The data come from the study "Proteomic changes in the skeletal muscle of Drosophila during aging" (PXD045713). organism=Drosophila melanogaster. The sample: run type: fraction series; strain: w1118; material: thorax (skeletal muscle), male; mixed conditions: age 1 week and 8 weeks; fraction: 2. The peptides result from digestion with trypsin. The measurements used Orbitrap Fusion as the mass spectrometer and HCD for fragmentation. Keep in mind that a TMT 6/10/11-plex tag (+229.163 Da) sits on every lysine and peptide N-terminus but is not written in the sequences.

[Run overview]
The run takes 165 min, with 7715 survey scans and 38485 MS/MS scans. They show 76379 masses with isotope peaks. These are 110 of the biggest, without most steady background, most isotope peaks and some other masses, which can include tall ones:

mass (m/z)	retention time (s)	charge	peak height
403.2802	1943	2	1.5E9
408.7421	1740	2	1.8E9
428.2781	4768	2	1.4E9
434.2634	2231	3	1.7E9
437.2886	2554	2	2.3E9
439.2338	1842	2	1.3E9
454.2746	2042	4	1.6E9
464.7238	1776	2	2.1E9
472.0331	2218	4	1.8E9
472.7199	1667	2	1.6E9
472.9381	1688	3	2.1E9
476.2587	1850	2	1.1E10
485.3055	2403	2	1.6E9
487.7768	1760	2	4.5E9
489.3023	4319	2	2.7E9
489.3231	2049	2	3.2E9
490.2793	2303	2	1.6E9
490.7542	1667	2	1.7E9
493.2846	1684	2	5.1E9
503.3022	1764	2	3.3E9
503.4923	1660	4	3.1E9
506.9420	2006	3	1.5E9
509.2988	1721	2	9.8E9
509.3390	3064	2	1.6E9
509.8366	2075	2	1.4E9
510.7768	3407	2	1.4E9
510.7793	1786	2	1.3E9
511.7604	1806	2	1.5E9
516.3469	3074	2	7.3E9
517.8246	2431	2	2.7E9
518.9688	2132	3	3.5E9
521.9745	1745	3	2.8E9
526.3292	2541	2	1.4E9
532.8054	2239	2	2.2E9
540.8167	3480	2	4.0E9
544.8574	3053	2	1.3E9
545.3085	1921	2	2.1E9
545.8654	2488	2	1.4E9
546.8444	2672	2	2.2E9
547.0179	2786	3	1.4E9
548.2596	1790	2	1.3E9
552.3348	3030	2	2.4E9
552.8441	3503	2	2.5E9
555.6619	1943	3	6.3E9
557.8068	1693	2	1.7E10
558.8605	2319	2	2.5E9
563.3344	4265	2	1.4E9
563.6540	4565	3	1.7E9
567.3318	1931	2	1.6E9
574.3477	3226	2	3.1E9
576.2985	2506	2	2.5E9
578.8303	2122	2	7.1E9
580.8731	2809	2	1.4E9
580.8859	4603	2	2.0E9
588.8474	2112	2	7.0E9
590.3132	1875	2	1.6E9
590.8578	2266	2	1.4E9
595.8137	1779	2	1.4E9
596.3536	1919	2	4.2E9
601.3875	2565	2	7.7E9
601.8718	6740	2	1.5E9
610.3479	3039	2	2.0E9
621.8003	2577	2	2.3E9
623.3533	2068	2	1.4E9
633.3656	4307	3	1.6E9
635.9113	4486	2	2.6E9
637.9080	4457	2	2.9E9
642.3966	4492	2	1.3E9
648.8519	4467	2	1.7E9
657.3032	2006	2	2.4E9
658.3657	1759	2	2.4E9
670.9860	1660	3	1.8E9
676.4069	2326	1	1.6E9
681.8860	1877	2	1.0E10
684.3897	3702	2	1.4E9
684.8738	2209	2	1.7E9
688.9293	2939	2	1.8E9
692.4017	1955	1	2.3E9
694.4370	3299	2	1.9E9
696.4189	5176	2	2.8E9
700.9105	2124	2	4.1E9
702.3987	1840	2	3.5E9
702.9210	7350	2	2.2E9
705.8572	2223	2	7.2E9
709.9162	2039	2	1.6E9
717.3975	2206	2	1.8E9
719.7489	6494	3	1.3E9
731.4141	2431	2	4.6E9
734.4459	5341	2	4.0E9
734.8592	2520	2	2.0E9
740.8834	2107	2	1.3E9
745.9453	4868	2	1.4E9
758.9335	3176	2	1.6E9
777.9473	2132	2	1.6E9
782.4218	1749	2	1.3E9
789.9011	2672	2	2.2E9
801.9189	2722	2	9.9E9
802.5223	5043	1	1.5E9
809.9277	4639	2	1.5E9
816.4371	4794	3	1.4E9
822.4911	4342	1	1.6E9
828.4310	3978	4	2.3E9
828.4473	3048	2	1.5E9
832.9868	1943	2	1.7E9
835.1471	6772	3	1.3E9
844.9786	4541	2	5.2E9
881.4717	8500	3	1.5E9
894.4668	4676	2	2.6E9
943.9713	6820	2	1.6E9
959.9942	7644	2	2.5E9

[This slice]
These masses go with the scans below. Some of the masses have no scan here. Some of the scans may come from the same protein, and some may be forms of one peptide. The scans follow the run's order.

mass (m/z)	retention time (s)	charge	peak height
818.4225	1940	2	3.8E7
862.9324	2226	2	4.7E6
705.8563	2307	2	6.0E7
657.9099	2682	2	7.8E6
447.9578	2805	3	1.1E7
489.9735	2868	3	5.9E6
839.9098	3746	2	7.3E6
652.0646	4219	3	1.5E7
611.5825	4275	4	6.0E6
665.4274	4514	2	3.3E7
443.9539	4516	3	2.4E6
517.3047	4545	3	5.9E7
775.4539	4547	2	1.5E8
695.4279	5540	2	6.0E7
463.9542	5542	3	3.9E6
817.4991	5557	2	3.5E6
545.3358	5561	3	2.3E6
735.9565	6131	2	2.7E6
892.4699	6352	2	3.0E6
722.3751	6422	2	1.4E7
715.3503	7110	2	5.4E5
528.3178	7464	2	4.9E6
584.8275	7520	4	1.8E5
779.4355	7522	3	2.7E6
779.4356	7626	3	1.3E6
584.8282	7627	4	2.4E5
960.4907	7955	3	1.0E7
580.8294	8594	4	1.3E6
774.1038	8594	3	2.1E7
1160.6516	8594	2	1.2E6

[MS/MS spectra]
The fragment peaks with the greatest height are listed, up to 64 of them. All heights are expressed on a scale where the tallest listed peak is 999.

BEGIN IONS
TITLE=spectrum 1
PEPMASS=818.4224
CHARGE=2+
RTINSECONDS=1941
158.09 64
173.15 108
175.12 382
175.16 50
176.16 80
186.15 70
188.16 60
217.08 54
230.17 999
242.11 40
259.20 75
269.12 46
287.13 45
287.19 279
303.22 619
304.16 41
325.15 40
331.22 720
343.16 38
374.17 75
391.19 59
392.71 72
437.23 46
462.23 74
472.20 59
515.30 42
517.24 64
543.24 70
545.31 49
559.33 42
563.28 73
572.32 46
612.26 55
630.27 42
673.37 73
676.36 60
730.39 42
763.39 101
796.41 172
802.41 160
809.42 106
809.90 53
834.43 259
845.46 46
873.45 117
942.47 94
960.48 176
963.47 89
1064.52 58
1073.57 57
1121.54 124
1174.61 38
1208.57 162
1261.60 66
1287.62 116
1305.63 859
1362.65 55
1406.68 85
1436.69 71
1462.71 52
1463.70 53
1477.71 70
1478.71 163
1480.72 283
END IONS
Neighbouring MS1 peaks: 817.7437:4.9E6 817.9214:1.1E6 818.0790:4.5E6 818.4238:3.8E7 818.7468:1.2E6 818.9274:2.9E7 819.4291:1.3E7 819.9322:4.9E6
Ions assigned: 158.09 (y1-NH3), 175.12 (y1), 217.08 (int. SE), 230.17 (whole tag), 242.11 (int. PSG), 287.13 (y2-NH3), 303.22 (a1), 304.16 (y2), 331.22 (b1), 343.16 (int. PSGT), 374.17 (y3-NH3), 391.19 (y3), 462.23 (y4), 472.20 (int. PSGTE), 515.30 (b3), 543.24 (int. PSGTEA), 563.28 (y5), 572.32 (b4), 673.37 (b5), 676.36 (y6), 763.39 (y7), 802.41 (b6), 809.42 (p-H2O^2), 834.43 (y8), 845.46 (a7), 873.45 (b7), 942.47 (b8-H2O), 960.48 (b8), 963.47 (y9), 1064.52 (y10), 1073.57 (b9), 1121.54 (y11), 1174.61 (b10), 1208.57 (y12), 1287.62 (y13-H2O), 1305.63 (y13)
Ranking:
1. TPSGTEASLTASER	high, 99%
From: Metaxin-1 homolog (CG9393, Q9VHB6)

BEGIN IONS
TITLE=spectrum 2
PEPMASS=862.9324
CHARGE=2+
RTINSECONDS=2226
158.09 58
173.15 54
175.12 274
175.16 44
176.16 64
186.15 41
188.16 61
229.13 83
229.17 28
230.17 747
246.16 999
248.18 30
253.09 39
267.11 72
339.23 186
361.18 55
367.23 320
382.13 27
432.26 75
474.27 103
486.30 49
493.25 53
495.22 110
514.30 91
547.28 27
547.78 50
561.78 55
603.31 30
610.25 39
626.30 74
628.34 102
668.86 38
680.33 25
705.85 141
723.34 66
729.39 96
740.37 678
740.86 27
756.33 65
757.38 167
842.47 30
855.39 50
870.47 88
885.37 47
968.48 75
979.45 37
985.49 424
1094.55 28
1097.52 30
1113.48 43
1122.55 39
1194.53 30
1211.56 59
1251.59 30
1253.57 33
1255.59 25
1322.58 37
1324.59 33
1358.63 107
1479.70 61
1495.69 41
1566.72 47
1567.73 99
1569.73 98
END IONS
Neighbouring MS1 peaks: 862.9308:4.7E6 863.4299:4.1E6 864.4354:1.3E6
Ions assigned: 158.09 (y1-NH3), 175.12 (y1), 229.13 (y2-NH3), 230.17 (whole tag), 246.16 (y2), 253.09 (int. DH), 267.11 (int. HE), 339.23 (a1), 361.18 (y3), 367.23 (b1), 382.13 (int. DHE), 474.27 (y4), 486.30 (a2), 493.25 (b6^2), 495.22 (int. ELDH), 514.30 (b2), 561.78 (b7^2), 603.31 (y5), 626.30 (b8^2), 628.34 (b3), 723.34 (y6-NH3), 729.39 (a4), 740.37 (y6), 757.38 (b4), 842.47 (a5), 855.39 (y7), 870.47 (b5), 968.48 (y8), 985.49 (b6), 1094.55 (a7), 1097.52 (y9), 1122.55 (b7), 1194.53 (y10-NH3), 1211.56 (y10), 1251.59 (b8), 1358.63 (y11), 1479.70 (b10)
Ranking:
1. HFNELDHELDAR	high, 99%
From: Autophagy-related protein 9 (Atg9, A0A0B4KF86)

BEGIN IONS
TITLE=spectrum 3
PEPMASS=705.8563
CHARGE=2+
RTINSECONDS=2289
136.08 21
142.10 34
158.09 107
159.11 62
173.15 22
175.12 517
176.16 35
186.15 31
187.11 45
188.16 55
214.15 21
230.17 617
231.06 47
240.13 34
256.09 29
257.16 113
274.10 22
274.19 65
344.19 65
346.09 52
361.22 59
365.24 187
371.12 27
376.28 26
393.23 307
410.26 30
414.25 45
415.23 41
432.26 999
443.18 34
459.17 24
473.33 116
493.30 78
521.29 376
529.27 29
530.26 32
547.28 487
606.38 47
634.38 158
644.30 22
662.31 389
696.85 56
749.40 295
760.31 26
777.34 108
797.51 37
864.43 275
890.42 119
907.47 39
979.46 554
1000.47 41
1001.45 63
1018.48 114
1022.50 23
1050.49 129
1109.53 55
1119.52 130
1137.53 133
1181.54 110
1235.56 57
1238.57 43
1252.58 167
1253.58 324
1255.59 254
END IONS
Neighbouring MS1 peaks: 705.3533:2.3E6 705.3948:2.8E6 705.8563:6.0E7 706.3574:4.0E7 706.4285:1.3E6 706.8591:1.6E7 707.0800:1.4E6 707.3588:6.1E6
Ions assigned: 136.08 (imm(Y)), 158.09 (y1-NH3), 159.11 (int. SV-CO), 175.12 (y1), 187.11 (int. SV), 230.17 (whole tag), 231.06 (int. DD), 256.09 (int. DAS-H2O), 257.16 (y2-NH3), 274.10 (int. DAS), 274.19 (y2), 344.19 (y3-NH3), 346.09 (int. DDD), 361.22 (y3), 365.24 (a1), 393.23 (b1), 414.25 (y4-H2O), 415.23 (y4-NH3), 432.26 (y4), 459.17 (int. LDDD), 493.30 (a2), 521.29 (b2), 529.27 (y5-H2O), 530.26 (y5-NH3), 547.28 (y5), 606.38 (a3), 634.38 (b3), 644.30 (y6-H2O), 662.31 (y6), 696.85 (p-H2O^2), 749.40 (b4), 760.31 (y7-NH3), 777.34 (y7), 864.43 (b5), 890.42 (y8), 979.46 (b6), 1000.47 (y9-H2O), 1001.45 (y9-NH3), 1018.48 (y9), 1022.50 (a7), 1050.49 (b7), 1109.53 (a8), 1119.52 (b8-H2O), 1137.53 (b8)
Ranking:
1. YQLDDDASVR	high, 99%
From: Voltage-dependent anion-selective channel (porin, Q94920)

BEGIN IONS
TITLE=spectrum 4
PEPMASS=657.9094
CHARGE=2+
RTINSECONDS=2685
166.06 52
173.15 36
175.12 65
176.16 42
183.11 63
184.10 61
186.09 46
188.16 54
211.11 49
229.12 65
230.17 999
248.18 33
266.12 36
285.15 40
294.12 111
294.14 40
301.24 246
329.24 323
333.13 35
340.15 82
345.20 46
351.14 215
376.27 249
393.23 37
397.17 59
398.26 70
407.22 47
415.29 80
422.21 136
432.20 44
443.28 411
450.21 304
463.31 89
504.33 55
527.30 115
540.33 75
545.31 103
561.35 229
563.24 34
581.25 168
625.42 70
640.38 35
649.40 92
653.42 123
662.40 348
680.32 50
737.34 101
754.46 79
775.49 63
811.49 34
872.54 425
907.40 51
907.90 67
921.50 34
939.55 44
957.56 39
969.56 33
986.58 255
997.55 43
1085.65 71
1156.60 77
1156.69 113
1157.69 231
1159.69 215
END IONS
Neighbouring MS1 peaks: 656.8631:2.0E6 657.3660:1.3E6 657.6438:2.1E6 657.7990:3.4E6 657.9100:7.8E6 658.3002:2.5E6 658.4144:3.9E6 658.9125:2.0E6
Ions assigned: 186.09 (int. GQ), 230.17 (whole tag), 301.24 (a1), 329.24 (b1), 376.27 (y1), 415.29 (a2), 443.28 (b2), 504.33 (y2), 540.33 (b3), 561.35 (y3), 625.42 (a4), 649.40 (p-NH3^2), 653.42 (b4), 662.40 (y4), 754.46 (b5), 775.49 (y5), 811.49 (b6), 872.54 (y6), 939.55 (b7), 969.56 (y7-NH3), 986.58 (y7)
Ranking:
1. VNPITGQK	high, 99%
From: RING-type E3 ubiquitin transferase (CYC4, Q7K231)

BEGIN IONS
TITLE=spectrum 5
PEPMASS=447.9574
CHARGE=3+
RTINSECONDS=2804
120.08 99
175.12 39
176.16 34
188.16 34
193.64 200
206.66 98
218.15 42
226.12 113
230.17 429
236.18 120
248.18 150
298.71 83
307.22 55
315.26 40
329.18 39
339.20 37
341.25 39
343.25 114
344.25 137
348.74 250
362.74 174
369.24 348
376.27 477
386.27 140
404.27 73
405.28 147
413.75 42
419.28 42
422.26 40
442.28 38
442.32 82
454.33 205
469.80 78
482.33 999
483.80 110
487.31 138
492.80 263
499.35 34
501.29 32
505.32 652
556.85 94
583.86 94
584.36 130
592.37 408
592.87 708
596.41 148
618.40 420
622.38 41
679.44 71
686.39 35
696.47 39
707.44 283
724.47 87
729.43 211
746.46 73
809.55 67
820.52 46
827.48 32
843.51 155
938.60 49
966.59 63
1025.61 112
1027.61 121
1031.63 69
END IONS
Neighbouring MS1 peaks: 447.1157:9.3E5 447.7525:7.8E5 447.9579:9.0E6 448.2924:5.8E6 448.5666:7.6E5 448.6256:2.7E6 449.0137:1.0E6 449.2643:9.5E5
Ions assigned: 193.64 (b1^2), 226.12 (int. PQ), 230.17 (whole tag), 298.71 (b3^2), 339.20 (int. LPQ), 362.74 (b4^2), 376.27 (y1), 386.27 (b1), 413.75 (y5-NH3^2), 419.28 (b5^2), 422.26 (y5^2), 442.28 (p-NH3^3), 482.33 (b2-NH3), 483.80 (b6^2), 487.31 (y2-H2O), 499.35 (b2), 505.32 (y2), 596.41 (b3), 618.40 (y3), 696.47 (a4), 707.44 (b4-NH3), 724.47 (b4), 729.43 (y4-NH3), 746.46 (y4), 820.52 (b5-NH3), 843.51 (y5), 938.60 (a6), 966.59 (b6)
Ranking:
1. RLPQLEK	high, 99%
From: Uncharacterized protein (Dmel\CG32228, Q9VWA5)

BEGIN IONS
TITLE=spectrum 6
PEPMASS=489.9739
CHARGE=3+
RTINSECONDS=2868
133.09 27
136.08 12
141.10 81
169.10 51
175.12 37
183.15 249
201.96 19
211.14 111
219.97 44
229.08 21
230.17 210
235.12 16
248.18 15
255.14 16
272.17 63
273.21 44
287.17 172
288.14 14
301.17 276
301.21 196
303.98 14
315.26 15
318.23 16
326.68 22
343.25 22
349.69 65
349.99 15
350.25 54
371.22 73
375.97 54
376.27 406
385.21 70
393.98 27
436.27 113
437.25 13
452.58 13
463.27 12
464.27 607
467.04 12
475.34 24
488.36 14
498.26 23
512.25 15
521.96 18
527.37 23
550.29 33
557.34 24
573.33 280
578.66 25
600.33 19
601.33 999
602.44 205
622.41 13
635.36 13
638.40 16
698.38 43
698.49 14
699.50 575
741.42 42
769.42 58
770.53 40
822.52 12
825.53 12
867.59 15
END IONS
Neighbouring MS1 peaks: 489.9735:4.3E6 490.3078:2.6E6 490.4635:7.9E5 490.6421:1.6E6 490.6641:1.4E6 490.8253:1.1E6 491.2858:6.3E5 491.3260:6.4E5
Ions assigned: 136.08 (imm(Y)), 141.10 (int. PA-CO), 169.10 (int. PA), 183.15 (int. PI-CO), 211.14 (int. PI), 230.17 (whole tag), 235.12 (int. HP), 273.21 (a1), 301.17 (b3^2), 301.21 (b1), 349.69 (b4^2), 350.25 (y4^2), 376.27 (y1), 385.21 (b5^2), 436.27 (a2), 464.27 (b2), 573.33 (a3), 601.33 (b3), 602.44 (y3), 698.38 (b4), 699.50 (y4), 741.42 (a5), 769.42 (b5), 770.53 (y5), 867.59 (y6)
Ranking:
1. AYHPAPIIK	high, 99%
From: MIP11526p (Dmel\CG13062, Q9VV27)

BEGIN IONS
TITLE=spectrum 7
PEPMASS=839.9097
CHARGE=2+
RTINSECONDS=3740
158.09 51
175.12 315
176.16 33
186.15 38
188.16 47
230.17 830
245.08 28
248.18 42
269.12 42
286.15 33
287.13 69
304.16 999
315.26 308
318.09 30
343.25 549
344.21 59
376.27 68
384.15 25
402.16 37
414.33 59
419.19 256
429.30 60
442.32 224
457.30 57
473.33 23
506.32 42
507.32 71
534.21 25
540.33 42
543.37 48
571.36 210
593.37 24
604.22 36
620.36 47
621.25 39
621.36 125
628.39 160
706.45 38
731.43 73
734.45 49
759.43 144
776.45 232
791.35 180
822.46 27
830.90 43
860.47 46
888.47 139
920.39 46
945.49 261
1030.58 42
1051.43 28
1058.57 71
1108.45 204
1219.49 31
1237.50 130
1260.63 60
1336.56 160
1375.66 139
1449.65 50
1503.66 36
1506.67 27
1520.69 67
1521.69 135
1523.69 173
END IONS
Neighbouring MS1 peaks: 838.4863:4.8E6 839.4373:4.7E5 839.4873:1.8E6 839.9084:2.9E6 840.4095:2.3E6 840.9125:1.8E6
Ions assigned: 158.09 (y1-NH3), 175.12 (y1), 230.17 (whole tag), 245.08 (int. DE), 286.15 (y2-H2O), 287.13 (y2-NH3), 304.16 (y2), 315.26 (a1), 318.09 (int. SDD), 343.25 (b1), 402.16 (y3-NH3), 414.33 (a2), 419.19 (y3), 442.32 (b2), 534.21 (y4), 543.37 (a3), 571.36 (b3), 604.22 (y5-NH3), 621.25 (y5), 628.39 (b4), 731.43 (a5), 759.43 (b5), 791.35 (y7), 830.90 (p-H2O^2), 860.47 (a6), 888.47 (b6), 920.39 (y8), 945.49 (b7), 1030.58 (a8), 1051.43 (y9), 1058.57 (b8), 1108.45 (y10), 1219.49 (y11-H2O), 1237.50 (y11), 1260.63 (b10), 1336.56 (y12), 1375.66 (b11)
Ranking:
1. LVEGMEGISDDER	high, 99%
From: Uncharacterized protein, isoform E (BcDNA:AT13707, A1Z8I8)

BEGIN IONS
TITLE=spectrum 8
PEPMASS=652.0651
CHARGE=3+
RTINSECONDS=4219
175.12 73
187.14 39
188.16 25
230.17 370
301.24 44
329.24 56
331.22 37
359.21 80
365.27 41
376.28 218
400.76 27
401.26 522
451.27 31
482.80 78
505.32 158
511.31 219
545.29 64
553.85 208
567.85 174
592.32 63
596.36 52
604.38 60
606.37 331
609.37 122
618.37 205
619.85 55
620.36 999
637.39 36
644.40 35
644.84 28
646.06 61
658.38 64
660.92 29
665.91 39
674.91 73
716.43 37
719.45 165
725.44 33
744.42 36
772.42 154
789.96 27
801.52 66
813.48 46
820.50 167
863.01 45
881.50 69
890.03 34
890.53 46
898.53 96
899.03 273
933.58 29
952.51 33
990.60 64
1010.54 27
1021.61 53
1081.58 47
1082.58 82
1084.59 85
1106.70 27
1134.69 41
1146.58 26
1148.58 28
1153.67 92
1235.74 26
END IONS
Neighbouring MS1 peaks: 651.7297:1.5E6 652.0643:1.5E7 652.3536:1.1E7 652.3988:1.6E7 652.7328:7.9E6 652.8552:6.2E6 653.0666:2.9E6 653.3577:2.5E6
Ions assigned: 230.17 (whole tag), 301.24 (a1), 329.24 (b1), 376.28 (y1), 401.26 (b3^2), 482.80 (b4^2), 505.32 (y2), 511.31 (b5^2), 567.85 (b6^2), 606.37 (y3), 609.37 (b7-H2O^2), 618.37 (b7^2), 646.06 (p-H2O^3), 665.91 (b8-H2O^2), 674.91 (b8^2), 716.43 (b9-H2O^2), 719.45 (y4), 725.44 (b9^2), 789.96 (b10^2), 801.52 (b3), 813.48 (y10^2), 820.50 (y5), 933.58 (y6), 990.60 (y7), 1021.61 (b5), 1106.70 (a6), 1134.69 (b6), 1153.67 (y8), 1235.74 (b7)
Ranking:
1. VKDYGLTLTEK	high, 99%
From: Voltage-dependent anion-selective channel (porin, Q94920)

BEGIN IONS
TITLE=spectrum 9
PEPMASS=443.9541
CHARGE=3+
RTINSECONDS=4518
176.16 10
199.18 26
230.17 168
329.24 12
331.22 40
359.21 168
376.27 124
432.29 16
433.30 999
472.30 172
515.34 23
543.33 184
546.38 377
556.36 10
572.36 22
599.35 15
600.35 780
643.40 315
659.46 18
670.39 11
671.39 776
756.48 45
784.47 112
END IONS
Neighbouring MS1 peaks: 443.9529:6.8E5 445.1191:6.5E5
Ions assigned: 230.17 (whole tag), 331.22 (a1), 359.21 (b1), 376.27 (y1), 433.30 (y2), 472.30 (b2), 515.34 (a3), 543.33 (b3), 546.38 (y3), 572.36 (a4), 600.35 (b4), 643.40 (a5), 659.46 (y4), 671.39 (b5), 756.48 (a6), 784.47 (b6)
Ranking:
1. ELAGAIIGK	high, 99%
From: Bancal protein (HnRNP-K, Q7KHL0)

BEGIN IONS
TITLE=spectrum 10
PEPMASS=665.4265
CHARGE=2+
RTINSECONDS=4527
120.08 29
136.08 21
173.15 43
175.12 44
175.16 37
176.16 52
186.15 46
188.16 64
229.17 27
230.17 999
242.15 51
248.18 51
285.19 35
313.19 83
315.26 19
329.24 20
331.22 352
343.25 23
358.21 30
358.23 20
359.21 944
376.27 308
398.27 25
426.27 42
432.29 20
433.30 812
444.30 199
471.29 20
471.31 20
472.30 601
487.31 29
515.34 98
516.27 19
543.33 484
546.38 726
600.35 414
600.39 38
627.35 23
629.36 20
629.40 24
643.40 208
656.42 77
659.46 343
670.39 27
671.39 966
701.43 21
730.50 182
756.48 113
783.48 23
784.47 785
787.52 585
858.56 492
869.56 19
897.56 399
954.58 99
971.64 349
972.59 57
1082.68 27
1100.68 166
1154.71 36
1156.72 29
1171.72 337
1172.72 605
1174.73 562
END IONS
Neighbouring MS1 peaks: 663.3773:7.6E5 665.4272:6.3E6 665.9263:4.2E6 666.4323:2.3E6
Same neutral mass as scan 9, in a different charge state and at about the same time. The peaks in common include scan 9's b3, b4, b5, b6, y1, y2, y3 and y4.
Ions assigned: 230.17 (whole tag), 242.15 (int. LAG), 313.19 (int. LAGA), 331.22 (a1), 359.21 (b1), 376.27 (y1), 433.30 (y2), 444.30 (a2), 472.30 (b2), 515.34 (a3), 543.33 (b3), 546.38 (y3), 600.35 (b4), 643.40 (a5), 656.42 (p-H2O^2), 659.46 (y4), 671.39 (b5), 730.50 (y5), 756.48 (a6), 784.47 (b6), 787.52 (y6), 858.56 (y7), 869.56 (a7), 897.56 (b7), 954.58 (b8), 971.64 (y8)
Ranking:
1. ELAGAIIGK	high, 99%
From: Bancal protein (HnRNP-K, Q7KHL0)

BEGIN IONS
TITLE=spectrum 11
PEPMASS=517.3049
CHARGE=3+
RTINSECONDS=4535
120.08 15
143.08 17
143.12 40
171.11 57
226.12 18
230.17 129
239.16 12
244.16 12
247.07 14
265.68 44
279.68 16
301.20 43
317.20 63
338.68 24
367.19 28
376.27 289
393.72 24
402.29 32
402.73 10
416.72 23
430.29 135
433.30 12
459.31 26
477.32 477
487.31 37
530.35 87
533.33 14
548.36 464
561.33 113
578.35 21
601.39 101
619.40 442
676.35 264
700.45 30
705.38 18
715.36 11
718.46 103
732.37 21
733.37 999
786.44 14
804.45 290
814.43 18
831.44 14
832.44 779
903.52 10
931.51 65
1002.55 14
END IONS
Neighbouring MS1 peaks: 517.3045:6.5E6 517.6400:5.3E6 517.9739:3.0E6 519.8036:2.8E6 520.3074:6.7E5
Ions assigned: 143.08 (int. AA), 143.12 (int. VA-CO), 171.11 (int. VA), 230.17 (whole tag), 239.16 (y2^2), 247.07 (int. MD), 265.68 (y3-H2O^2), 301.20 (y4-H2O^2), 317.20 (b1), 376.27 (y1), 402.29 (a2), 430.29 (b2), 459.31 (y2-H2O), 477.32 (y2), 530.35 (y3-H2O), 533.33 (a3), 548.36 (y3), 561.33 (b3), 601.39 (y4-H2O), 619.40 (y4), 676.35 (b4), 700.45 (y5-H2O), 705.38 (a5), 715.36 (b5-H2O), 718.46 (y5), 733.37 (b5), 804.45 (a6), 814.43 (b6-H2O), 832.44 (b6), 903.52 (a7), 931.51 (b7), 1002.55 (b8)
Ranking:
1. SIMDGVVAATK	high, 99%
From: Phosphoglycerate kinase (Pgk, Q01604)

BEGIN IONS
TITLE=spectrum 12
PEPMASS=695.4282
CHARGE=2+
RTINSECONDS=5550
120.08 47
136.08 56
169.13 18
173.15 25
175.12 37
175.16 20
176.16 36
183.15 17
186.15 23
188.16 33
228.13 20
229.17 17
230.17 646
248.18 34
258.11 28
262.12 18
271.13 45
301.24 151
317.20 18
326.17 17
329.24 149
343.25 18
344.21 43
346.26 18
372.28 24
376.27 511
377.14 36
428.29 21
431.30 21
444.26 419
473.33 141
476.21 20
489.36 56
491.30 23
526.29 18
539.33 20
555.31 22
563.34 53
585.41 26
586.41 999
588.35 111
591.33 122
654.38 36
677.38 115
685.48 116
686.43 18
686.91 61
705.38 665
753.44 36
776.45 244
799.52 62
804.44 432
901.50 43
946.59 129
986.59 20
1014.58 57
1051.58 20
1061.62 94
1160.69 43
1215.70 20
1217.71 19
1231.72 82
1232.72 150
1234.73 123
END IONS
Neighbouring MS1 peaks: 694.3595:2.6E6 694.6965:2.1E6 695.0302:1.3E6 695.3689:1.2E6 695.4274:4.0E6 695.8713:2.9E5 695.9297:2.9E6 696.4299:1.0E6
Ions assigned: 120.08 (imm(F)), 230.17 (whole tag), 262.12 (int. FN), 301.24 (a1), 329.24 (b1), 376.27 (y1), 377.14 (int. DFN), 444.26 (b2), 476.21 (int. DFNV), 489.36 (y2), 563.34 (a3), 586.41 (y3), 591.33 (b3), 677.38 (a4), 685.48 (y4), 686.43 (p-H2O^2), 686.91 (p-NH3^2), 705.38 (b4), 776.45 (a5), 799.52 (y5), 804.44 (b5), 901.50 (b6), 946.59 (y6), 986.59 (a7), 1014.58 (b7), 1061.62 (y7)
Ranking:
1. VDFNVPIK	high, 99%
From: Phosphoglycerate kinase (Pgk, Q01604)

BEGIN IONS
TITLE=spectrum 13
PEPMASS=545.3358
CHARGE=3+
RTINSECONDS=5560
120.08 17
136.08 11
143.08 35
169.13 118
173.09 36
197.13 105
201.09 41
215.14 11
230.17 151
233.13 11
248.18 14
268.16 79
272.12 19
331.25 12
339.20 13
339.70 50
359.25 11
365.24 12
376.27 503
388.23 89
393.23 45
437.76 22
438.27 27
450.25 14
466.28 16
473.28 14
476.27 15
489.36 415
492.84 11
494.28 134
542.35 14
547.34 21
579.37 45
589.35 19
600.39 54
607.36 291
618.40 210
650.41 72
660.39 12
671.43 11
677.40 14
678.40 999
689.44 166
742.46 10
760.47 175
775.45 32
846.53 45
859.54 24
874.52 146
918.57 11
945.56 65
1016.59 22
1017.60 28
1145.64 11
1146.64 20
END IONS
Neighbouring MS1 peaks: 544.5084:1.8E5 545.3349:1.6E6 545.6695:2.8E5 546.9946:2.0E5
Ions assigned: 136.08 (imm(Y)), 143.08 (int. AA), 169.13 (int. PV-CO), 173.09 (int. AE-CO), 197.13 (int. PV), 201.09 (int. AE), 215.14 (int. TL), 230.17 (whole tag), 268.16 (int. APV), 272.12 (int. AAE), 339.20 (int. APVA), 359.25 (y1-NH3), 365.24 (a1), 376.27 (y1), 393.23 (b1), 466.28 (a2), 476.27 (b2-H2O), 489.36 (y2), 494.28 (b2), 579.37 (a3), 589.35 (b3-H2O), 600.39 (y3-H2O), 607.36 (b3), 618.40 (y3), 650.41 (a4), 660.39 (b4-H2O), 671.43 (y4-H2O), 678.40 (b4), 689.44 (y4), 742.46 (y5-H2O), 760.47 (y5), 775.45 (b5), 846.53 (a6), 859.54 (y6), 874.52 (b6), 945.56 (b7), 1016.59 (b8), 1145.64 (b9)
Ranking:
1. YTLAPVAAELK	high, 99%
From: Phosphoglycerate kinase (Pgk, Q01604)

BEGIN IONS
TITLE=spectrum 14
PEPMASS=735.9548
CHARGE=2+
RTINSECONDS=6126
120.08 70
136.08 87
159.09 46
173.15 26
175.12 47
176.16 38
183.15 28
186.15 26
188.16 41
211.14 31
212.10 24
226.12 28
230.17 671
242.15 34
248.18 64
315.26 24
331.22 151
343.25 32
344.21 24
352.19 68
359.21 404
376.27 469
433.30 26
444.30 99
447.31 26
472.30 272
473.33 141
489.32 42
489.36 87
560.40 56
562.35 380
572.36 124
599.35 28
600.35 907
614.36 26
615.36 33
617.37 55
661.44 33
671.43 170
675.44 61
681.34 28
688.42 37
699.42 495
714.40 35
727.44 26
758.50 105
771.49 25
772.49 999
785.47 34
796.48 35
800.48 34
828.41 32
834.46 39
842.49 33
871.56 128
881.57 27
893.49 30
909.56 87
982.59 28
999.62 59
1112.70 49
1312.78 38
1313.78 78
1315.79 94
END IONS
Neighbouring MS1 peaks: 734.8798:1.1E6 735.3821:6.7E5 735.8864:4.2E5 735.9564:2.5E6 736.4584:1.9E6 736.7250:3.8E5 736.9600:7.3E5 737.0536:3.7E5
Ions assigned: 159.09 (imm(W)), 183.15 (int. PI-CO), 211.14 (int. PI), 230.17 (whole tag), 242.15 (int. IQ), 331.22 (a1), 359.21 (b1), 376.27 (y1), 444.30 (a2), 472.30 (b2), 562.35 (y2), 572.36 (a3), 600.35 (b3), 671.43 (a4), 675.44 (y3), 699.42 (b4), 727.44 (p-NH3^2), 772.49 (y4), 796.48 (b5), 871.56 (y5), 881.57 (a6), 909.56 (b6), 982.59 (y6-NH3), 999.62 (y6), 1112.70 (y7)
Ranking:
1. EIQVPIWK	high, 99%
From: FI17860p1 (CG12164-RA, H0RNI2)

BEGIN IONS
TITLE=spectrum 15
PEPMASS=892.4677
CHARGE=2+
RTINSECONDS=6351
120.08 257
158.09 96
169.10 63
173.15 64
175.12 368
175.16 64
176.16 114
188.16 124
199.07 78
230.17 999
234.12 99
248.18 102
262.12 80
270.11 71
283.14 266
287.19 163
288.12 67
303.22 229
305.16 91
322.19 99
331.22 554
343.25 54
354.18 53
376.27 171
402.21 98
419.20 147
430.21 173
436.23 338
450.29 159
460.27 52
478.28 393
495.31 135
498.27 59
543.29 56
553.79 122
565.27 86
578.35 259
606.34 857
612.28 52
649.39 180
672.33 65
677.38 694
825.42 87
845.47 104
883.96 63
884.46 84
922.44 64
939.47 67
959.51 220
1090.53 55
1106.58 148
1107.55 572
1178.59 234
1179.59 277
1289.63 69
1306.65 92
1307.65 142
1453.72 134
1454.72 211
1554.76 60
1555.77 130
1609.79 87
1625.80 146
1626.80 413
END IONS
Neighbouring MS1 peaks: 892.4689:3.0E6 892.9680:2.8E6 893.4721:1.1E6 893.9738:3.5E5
Ions assigned: 120.08 (imm(F)), 158.09 (y1-NH3), 169.10 (int. AP), 175.12 (y1), 230.17 (whole tag), 234.12 (int. NF-CO), 262.12 (int. NF), 283.14 (int. PAN), 303.22 (a1), 305.16 (y2-NH3), 322.19 (y2), 331.22 (b1), 354.18 (int. APAN), 419.20 (y3-NH3), 430.21 (int. PANF), 436.23 (y3), 450.29 (a2), 460.27 (b2-H2O), 478.28 (b2), 543.29 (int. PANFI), 565.27 (y4), 578.35 (a3), 606.34 (b3), 649.39 (a4), 672.33 (int. PANFIE), 677.38 (b4), 825.42 (y6), 845.47 (b6), 883.96 (p-NH3^2), 884.46 (p-NH3^2 iso1), 922.44 (y7-NH3), 939.47 (y7), 959.51 (b7), 1090.53 (y9-NH3), 1106.58 (b8), 1107.55 (y9), 1178.59 (y10), 1179.59 (y10 iso1), 1289.63 (y11-NH3), 1306.65 (y11), 1307.65 (y11 iso1), 1453.72 (y12), 1454.72 (y12 iso1)
Ranking:
1. TFQAPANFIENFR	high, 99%
From: Elongator complex protein 2 (Elp2, Q7K4B3)

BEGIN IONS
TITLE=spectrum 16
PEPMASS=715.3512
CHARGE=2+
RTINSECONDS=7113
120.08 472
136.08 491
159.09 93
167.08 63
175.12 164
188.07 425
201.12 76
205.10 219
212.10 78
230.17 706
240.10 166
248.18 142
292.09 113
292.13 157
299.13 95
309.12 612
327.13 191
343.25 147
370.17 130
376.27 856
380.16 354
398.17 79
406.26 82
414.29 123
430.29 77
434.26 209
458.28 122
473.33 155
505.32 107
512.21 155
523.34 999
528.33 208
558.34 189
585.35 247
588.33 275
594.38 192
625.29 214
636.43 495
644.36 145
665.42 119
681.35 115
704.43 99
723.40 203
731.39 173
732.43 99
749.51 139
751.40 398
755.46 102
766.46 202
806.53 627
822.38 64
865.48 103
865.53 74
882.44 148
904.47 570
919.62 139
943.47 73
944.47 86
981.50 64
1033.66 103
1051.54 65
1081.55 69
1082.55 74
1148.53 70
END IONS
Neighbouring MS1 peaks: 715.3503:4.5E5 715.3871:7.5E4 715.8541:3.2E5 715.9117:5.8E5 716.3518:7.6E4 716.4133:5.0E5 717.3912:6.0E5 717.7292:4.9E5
Ions assigned: 120.08 (imm(F)), 159.09 (imm(W)), 205.10 (y1), 230.17 (whole tag), 292.13 (y2), 343.25 (b1), 414.29 (b2), 528.33 (b3), 585.35 (b4), 704.43 (a5), 732.43 (b5), 904.47 (b7), 1051.54 (b8)
Ranking:
1. LANGFGDFSSW	high, 99%
From: RING-type E3 ubiquitin transferase (CYC4, Q7K231)

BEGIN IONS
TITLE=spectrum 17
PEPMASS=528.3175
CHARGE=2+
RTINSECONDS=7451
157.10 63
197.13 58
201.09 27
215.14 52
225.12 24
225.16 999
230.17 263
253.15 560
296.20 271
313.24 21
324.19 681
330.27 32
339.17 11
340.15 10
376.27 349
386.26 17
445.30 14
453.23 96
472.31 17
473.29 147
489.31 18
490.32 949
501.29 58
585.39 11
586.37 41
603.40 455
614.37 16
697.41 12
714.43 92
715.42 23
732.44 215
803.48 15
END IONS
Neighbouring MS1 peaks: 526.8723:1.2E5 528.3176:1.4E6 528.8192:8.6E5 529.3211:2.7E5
Ions assigned: -
Ranking: unassigned

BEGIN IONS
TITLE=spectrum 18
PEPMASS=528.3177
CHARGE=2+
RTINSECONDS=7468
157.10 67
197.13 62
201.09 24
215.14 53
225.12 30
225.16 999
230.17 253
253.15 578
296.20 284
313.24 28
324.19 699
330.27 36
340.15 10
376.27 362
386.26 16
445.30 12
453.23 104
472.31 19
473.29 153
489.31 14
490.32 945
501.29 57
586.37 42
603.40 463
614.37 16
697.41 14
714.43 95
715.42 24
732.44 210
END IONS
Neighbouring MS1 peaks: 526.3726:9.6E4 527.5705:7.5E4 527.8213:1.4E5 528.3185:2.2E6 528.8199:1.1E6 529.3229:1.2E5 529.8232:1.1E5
Ions assigned: -
Ranking: unidentified

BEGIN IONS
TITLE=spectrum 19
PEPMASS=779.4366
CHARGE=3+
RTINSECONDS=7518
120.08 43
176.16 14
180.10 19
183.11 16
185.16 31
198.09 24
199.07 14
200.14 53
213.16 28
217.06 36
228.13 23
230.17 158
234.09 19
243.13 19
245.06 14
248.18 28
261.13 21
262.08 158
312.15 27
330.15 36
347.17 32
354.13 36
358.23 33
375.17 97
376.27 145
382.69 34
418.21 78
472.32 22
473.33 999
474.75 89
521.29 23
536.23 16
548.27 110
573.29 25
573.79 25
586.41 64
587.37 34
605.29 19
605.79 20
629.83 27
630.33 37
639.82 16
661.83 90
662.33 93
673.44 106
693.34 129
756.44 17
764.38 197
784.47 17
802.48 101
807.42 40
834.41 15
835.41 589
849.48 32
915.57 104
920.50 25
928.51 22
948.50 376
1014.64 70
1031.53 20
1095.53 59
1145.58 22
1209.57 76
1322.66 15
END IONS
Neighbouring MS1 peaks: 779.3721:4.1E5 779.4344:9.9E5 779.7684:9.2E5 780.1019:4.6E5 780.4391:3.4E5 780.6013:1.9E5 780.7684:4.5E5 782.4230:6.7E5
Ions assigned: 185.16 (int. IV-CO), 200.14 (int. NI-CO), 213.16 (int. IV), 228.13 (int. NI), 230.17 (whole tag), 234.09 (int. M(ox)N-CO), 243.13 (int. LE), 261.13 (int. IM(ox)), 262.08 (int. M(ox)N), 358.23 (b1), 375.17 (int. IM(ox)N), 376.27 (y1), 473.33 (y2), 521.29 (b2), 586.41 (y3), 673.44 (y4), 693.34 (b4), 764.38 (b5), 784.47 (y5-H2O), 802.48 (y5), 807.42 (a6), 835.41 (b6), 915.57 (y6), 920.50 (a7), 948.50 (b7), 1014.64 (y7), 1031.53 (b8-CH4SO), 1095.53 (b8), 1145.58 (b9-CH4SO), 1209.57 (b9), 1322.66 (b10)
Ranking:
1. QYGDAAIM(ox)NIVLESLPK	high, 99%
From: Flotillin-2 (Flo2, O61492)

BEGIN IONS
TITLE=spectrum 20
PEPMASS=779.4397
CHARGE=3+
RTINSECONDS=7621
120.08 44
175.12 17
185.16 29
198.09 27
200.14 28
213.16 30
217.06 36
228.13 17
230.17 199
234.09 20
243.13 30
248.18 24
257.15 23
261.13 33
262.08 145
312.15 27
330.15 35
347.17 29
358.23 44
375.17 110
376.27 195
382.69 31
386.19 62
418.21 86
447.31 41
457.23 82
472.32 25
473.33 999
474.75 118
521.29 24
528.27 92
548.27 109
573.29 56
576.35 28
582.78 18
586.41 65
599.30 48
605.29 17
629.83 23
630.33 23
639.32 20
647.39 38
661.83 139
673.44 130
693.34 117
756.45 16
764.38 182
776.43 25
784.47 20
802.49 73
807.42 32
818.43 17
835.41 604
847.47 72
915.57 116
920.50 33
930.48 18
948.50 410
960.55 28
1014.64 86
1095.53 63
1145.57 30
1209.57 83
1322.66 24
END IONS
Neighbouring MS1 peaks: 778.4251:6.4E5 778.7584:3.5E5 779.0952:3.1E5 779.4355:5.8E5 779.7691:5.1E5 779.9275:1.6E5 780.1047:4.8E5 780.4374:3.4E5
Same precursor as scan 19, but 2 min later. Recurring here: that scan's b10, y1, y2, y3, y4, y5, y6 and y7.
Ions assigned: 185.16 (int. IV-CO), 200.14 (int. NI-CO), 213.16 (int. IV), 228.13 (int. NI), 230.17 (whole tag), 234.09 (int. M(ox)N-CO), 243.13 (int. LE), 261.13 (int. IM(ox)), 262.08 (int. M(ox)N), 358.23 (b1), 375.17 (int. IM(ox)N), 376.27 (y1), 473.33 (y2), 521.29 (b2), 586.41 (y3), 673.44 (y4), 693.34 (b4), 764.38 (b5), 784.47 (y5-H2O), 802.49 (y5), 807.42 (a6), 835.41 (b6), 915.57 (y6), 920.50 (a7), 930.48 (b7-H2O), 948.50 (b7), 1014.64 (y7), 1095.53 (b8), 1145.57 (b9-CH4SO), 1209.57 (b9), 1322.66 (b10)
Ranking:
1. QYGDAAIM(ox)NIVLESLPK	fairly high, 90%
From: Flotillin-2 (Flo2, O61492)

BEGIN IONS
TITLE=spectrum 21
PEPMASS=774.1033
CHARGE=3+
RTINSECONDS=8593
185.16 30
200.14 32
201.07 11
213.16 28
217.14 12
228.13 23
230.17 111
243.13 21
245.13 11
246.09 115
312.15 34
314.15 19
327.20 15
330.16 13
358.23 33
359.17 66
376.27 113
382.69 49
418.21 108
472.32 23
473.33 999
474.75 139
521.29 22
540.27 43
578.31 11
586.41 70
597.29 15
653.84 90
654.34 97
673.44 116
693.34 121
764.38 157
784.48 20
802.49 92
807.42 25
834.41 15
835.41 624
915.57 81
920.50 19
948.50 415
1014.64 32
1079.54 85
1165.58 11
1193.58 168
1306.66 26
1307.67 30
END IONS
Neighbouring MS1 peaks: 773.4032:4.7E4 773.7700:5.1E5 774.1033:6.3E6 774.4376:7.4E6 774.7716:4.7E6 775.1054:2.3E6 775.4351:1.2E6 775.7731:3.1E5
Relative to scan 19, this peptide measures about 16.00 Da lighter. The peaks in common include that scan's b7, y1, y2, y3, y4, y5, y6 and y7. Moved by the same mass: scan 19's b8 to 1079.54, b9 to 1193.58, b10 to 1306.66.
Ions assigned: 185.16 (int. IV-CO), 200.14 (int. NI-CO), 213.16 (int. IV), 217.14 (int. IM-CO), 228.13 (int. NI), 230.17 (whole tag), 243.13 (int. LE), 245.13 (int. IM), 246.09 (int. MN), 312.15 (int. LES-H2O), 327.20 (int. NIV), 330.16 (int. LES), 358.23 (b1), 359.17 (int. IMN), 376.27 (y1), 473.33 (y2), 521.29 (b2), 578.31 (b3), 586.41 (y3), 673.44 (y4), 693.34 (b4), 764.38 (b5), 784.48 (y5-H2O), 802.49 (y5), 807.42 (a6), 835.41 (b6), 915.57 (y6), 920.50 (a7), 948.50 (b7), 1014.64 (y7), 1079.54 (b8), 1165.58 (a9), 1193.58 (b9), 1306.66 (b10), 1307.67 (b10 iso1)
Ranking:
1. QYGDAAIMNIVLESLPK	high, 99%
From: Flotillin-2 (Flo2, O61492)

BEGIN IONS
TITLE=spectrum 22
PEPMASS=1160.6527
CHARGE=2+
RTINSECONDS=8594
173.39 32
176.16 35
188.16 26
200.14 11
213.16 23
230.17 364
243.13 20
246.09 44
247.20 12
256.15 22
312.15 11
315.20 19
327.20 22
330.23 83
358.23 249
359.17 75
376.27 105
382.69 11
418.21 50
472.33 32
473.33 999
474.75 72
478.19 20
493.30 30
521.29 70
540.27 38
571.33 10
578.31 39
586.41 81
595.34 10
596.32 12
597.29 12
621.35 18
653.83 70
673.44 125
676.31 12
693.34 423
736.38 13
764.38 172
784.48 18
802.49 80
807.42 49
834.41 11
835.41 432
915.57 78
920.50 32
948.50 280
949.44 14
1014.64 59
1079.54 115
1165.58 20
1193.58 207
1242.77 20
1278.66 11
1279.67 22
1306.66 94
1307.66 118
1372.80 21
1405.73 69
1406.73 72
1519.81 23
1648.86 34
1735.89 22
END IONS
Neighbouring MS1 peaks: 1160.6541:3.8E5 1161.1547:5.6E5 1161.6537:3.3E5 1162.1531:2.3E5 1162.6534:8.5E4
The same neutral mass as scan 21, at another charge and at about the same time. Shared peaks include that scan's b10, y1, y2, y3, y4, y5, y6 and y7.
Ions assigned: 213.16 (int. IV), 230.17 (whole tag), 243.13 (int. LE), 246.09 (int. MN), 327.20 (int. NIV), 330.23 (a1), 358.23 (b1), 359.17 (int. IMN), 376.27 (y1), 473.33 (y2), 493.30 (a2), 521.29 (b2), 578.31 (b3), 586.41 (y3), 673.44 (y4), 676.31 (b4-NH3), 693.34 (b4), 736.38 (a5), 764.38 (b5), 784.48 (y5-H2O), 802.49 (y5), 807.42 (a6), 835.41 (b6), 915.57 (y6), 920.50 (a7), 948.50 (b7), 1014.64 (y7), 1079.54 (b8), 1165.58 (a9), 1193.58 (b9), 1278.66 (a10), 1306.66 (b10), 1307.66 (b10 iso1), 1372.80 (y10), 1405.73 (b11), 1406.73 (b11 iso1)
Ranking:
1. QYGDAAIMNIVLESLPK	high, 99%
From: Flotillin-2 (Flo2, O61492)

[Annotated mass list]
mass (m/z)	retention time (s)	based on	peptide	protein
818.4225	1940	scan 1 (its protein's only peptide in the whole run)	TPSGTEASLTASER	CG9393 (rests on one peptide)
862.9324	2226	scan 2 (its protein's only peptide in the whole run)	HFNELDHELDAR	Atg9 (rests on one peptide)
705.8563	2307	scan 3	YQLDDDASVR	porin
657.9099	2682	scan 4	VNPITGQK	CYC4
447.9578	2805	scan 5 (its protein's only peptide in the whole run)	RLPQLEK	Uncharacterized protein (Q9VWA5) (rests on one peptide)
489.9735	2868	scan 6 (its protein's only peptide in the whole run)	AYHPAPIIK	MIP11526p (Q9VV27) (rests on one peptide)
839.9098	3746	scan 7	LVEGMEGISDDER	Uncharacterized protein, isoform E (A1Z8I8)
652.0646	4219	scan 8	VKDYGLTLTEK	porin
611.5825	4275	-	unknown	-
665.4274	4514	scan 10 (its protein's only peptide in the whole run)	ELAGAIIGK	HnRNP-K (rests on one peptide)
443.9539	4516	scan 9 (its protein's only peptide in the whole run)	ELAGAIIGK	HnRNP-K (rests on one peptide)
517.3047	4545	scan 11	SIMDGVVAATK	Pgk
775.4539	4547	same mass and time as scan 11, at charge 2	SIMDGVVAATK	Pgk
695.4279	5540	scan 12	VDFNVPIK	Pgk
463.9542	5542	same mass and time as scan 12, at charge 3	VDFNVPIK	Pgk
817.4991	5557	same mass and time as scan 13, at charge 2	YTLAPVAAELK	Pgk
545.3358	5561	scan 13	YTLAPVAAELK	Pgk
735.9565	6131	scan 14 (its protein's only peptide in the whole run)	EIQVPIWK	FI17860p1 (H0RNI2) (rests on one peptide)
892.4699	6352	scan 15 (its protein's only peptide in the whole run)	TFQAPANFIENFR	Elp2 (rests on one peptide)
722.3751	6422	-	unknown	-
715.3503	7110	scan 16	LANGFGDFSSW	CYC4
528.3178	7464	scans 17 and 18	unknown	-
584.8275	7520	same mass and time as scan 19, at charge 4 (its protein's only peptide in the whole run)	QYGDAAIM(ox)NIVLESLPK	Flo2 (rests on one peptide)
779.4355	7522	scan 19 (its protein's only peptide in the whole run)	QYGDAAIM(ox)NIVLESLPK	Flo2 (rests on one peptide)
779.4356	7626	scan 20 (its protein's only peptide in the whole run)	QYGDAAIM(ox)NIVLESLPK	Flo2 (rests on one peptide)
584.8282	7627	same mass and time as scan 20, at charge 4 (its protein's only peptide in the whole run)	QYGDAAIM(ox)NIVLESLPK	Flo2 (rests on one peptide)
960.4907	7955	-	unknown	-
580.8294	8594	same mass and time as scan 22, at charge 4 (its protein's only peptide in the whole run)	QYGDAAIMNIVLESLPK	Flo2 (rests on one peptide)
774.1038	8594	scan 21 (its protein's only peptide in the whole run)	QYGDAAIMNIVLESLPK	Flo2 (rests on one peptide)
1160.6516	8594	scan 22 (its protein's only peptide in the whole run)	QYGDAAIMNIVLESLPK	Flo2 (rests on one peptide)

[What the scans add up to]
- Scans 3 and 8: 2 peptides of Voltage-dependent anion-selective channel (porin, Q94920). These scans cover residues 63-73 and 224-233 of its 282 residues.
- Scans 4 and 16: 2 peptides of RING-type E3 ubiquitin transferase (CYC4, Q7K231). These scans cover residues 78-85 and 507-517 of its 517 residues.
- Scans 11, 12 and 13: 3 peptides of Phosphoglycerate kinase (Pgk, Q01604). These scans cover residues 22-29, 74-84 and 352-362 of its 415 residues.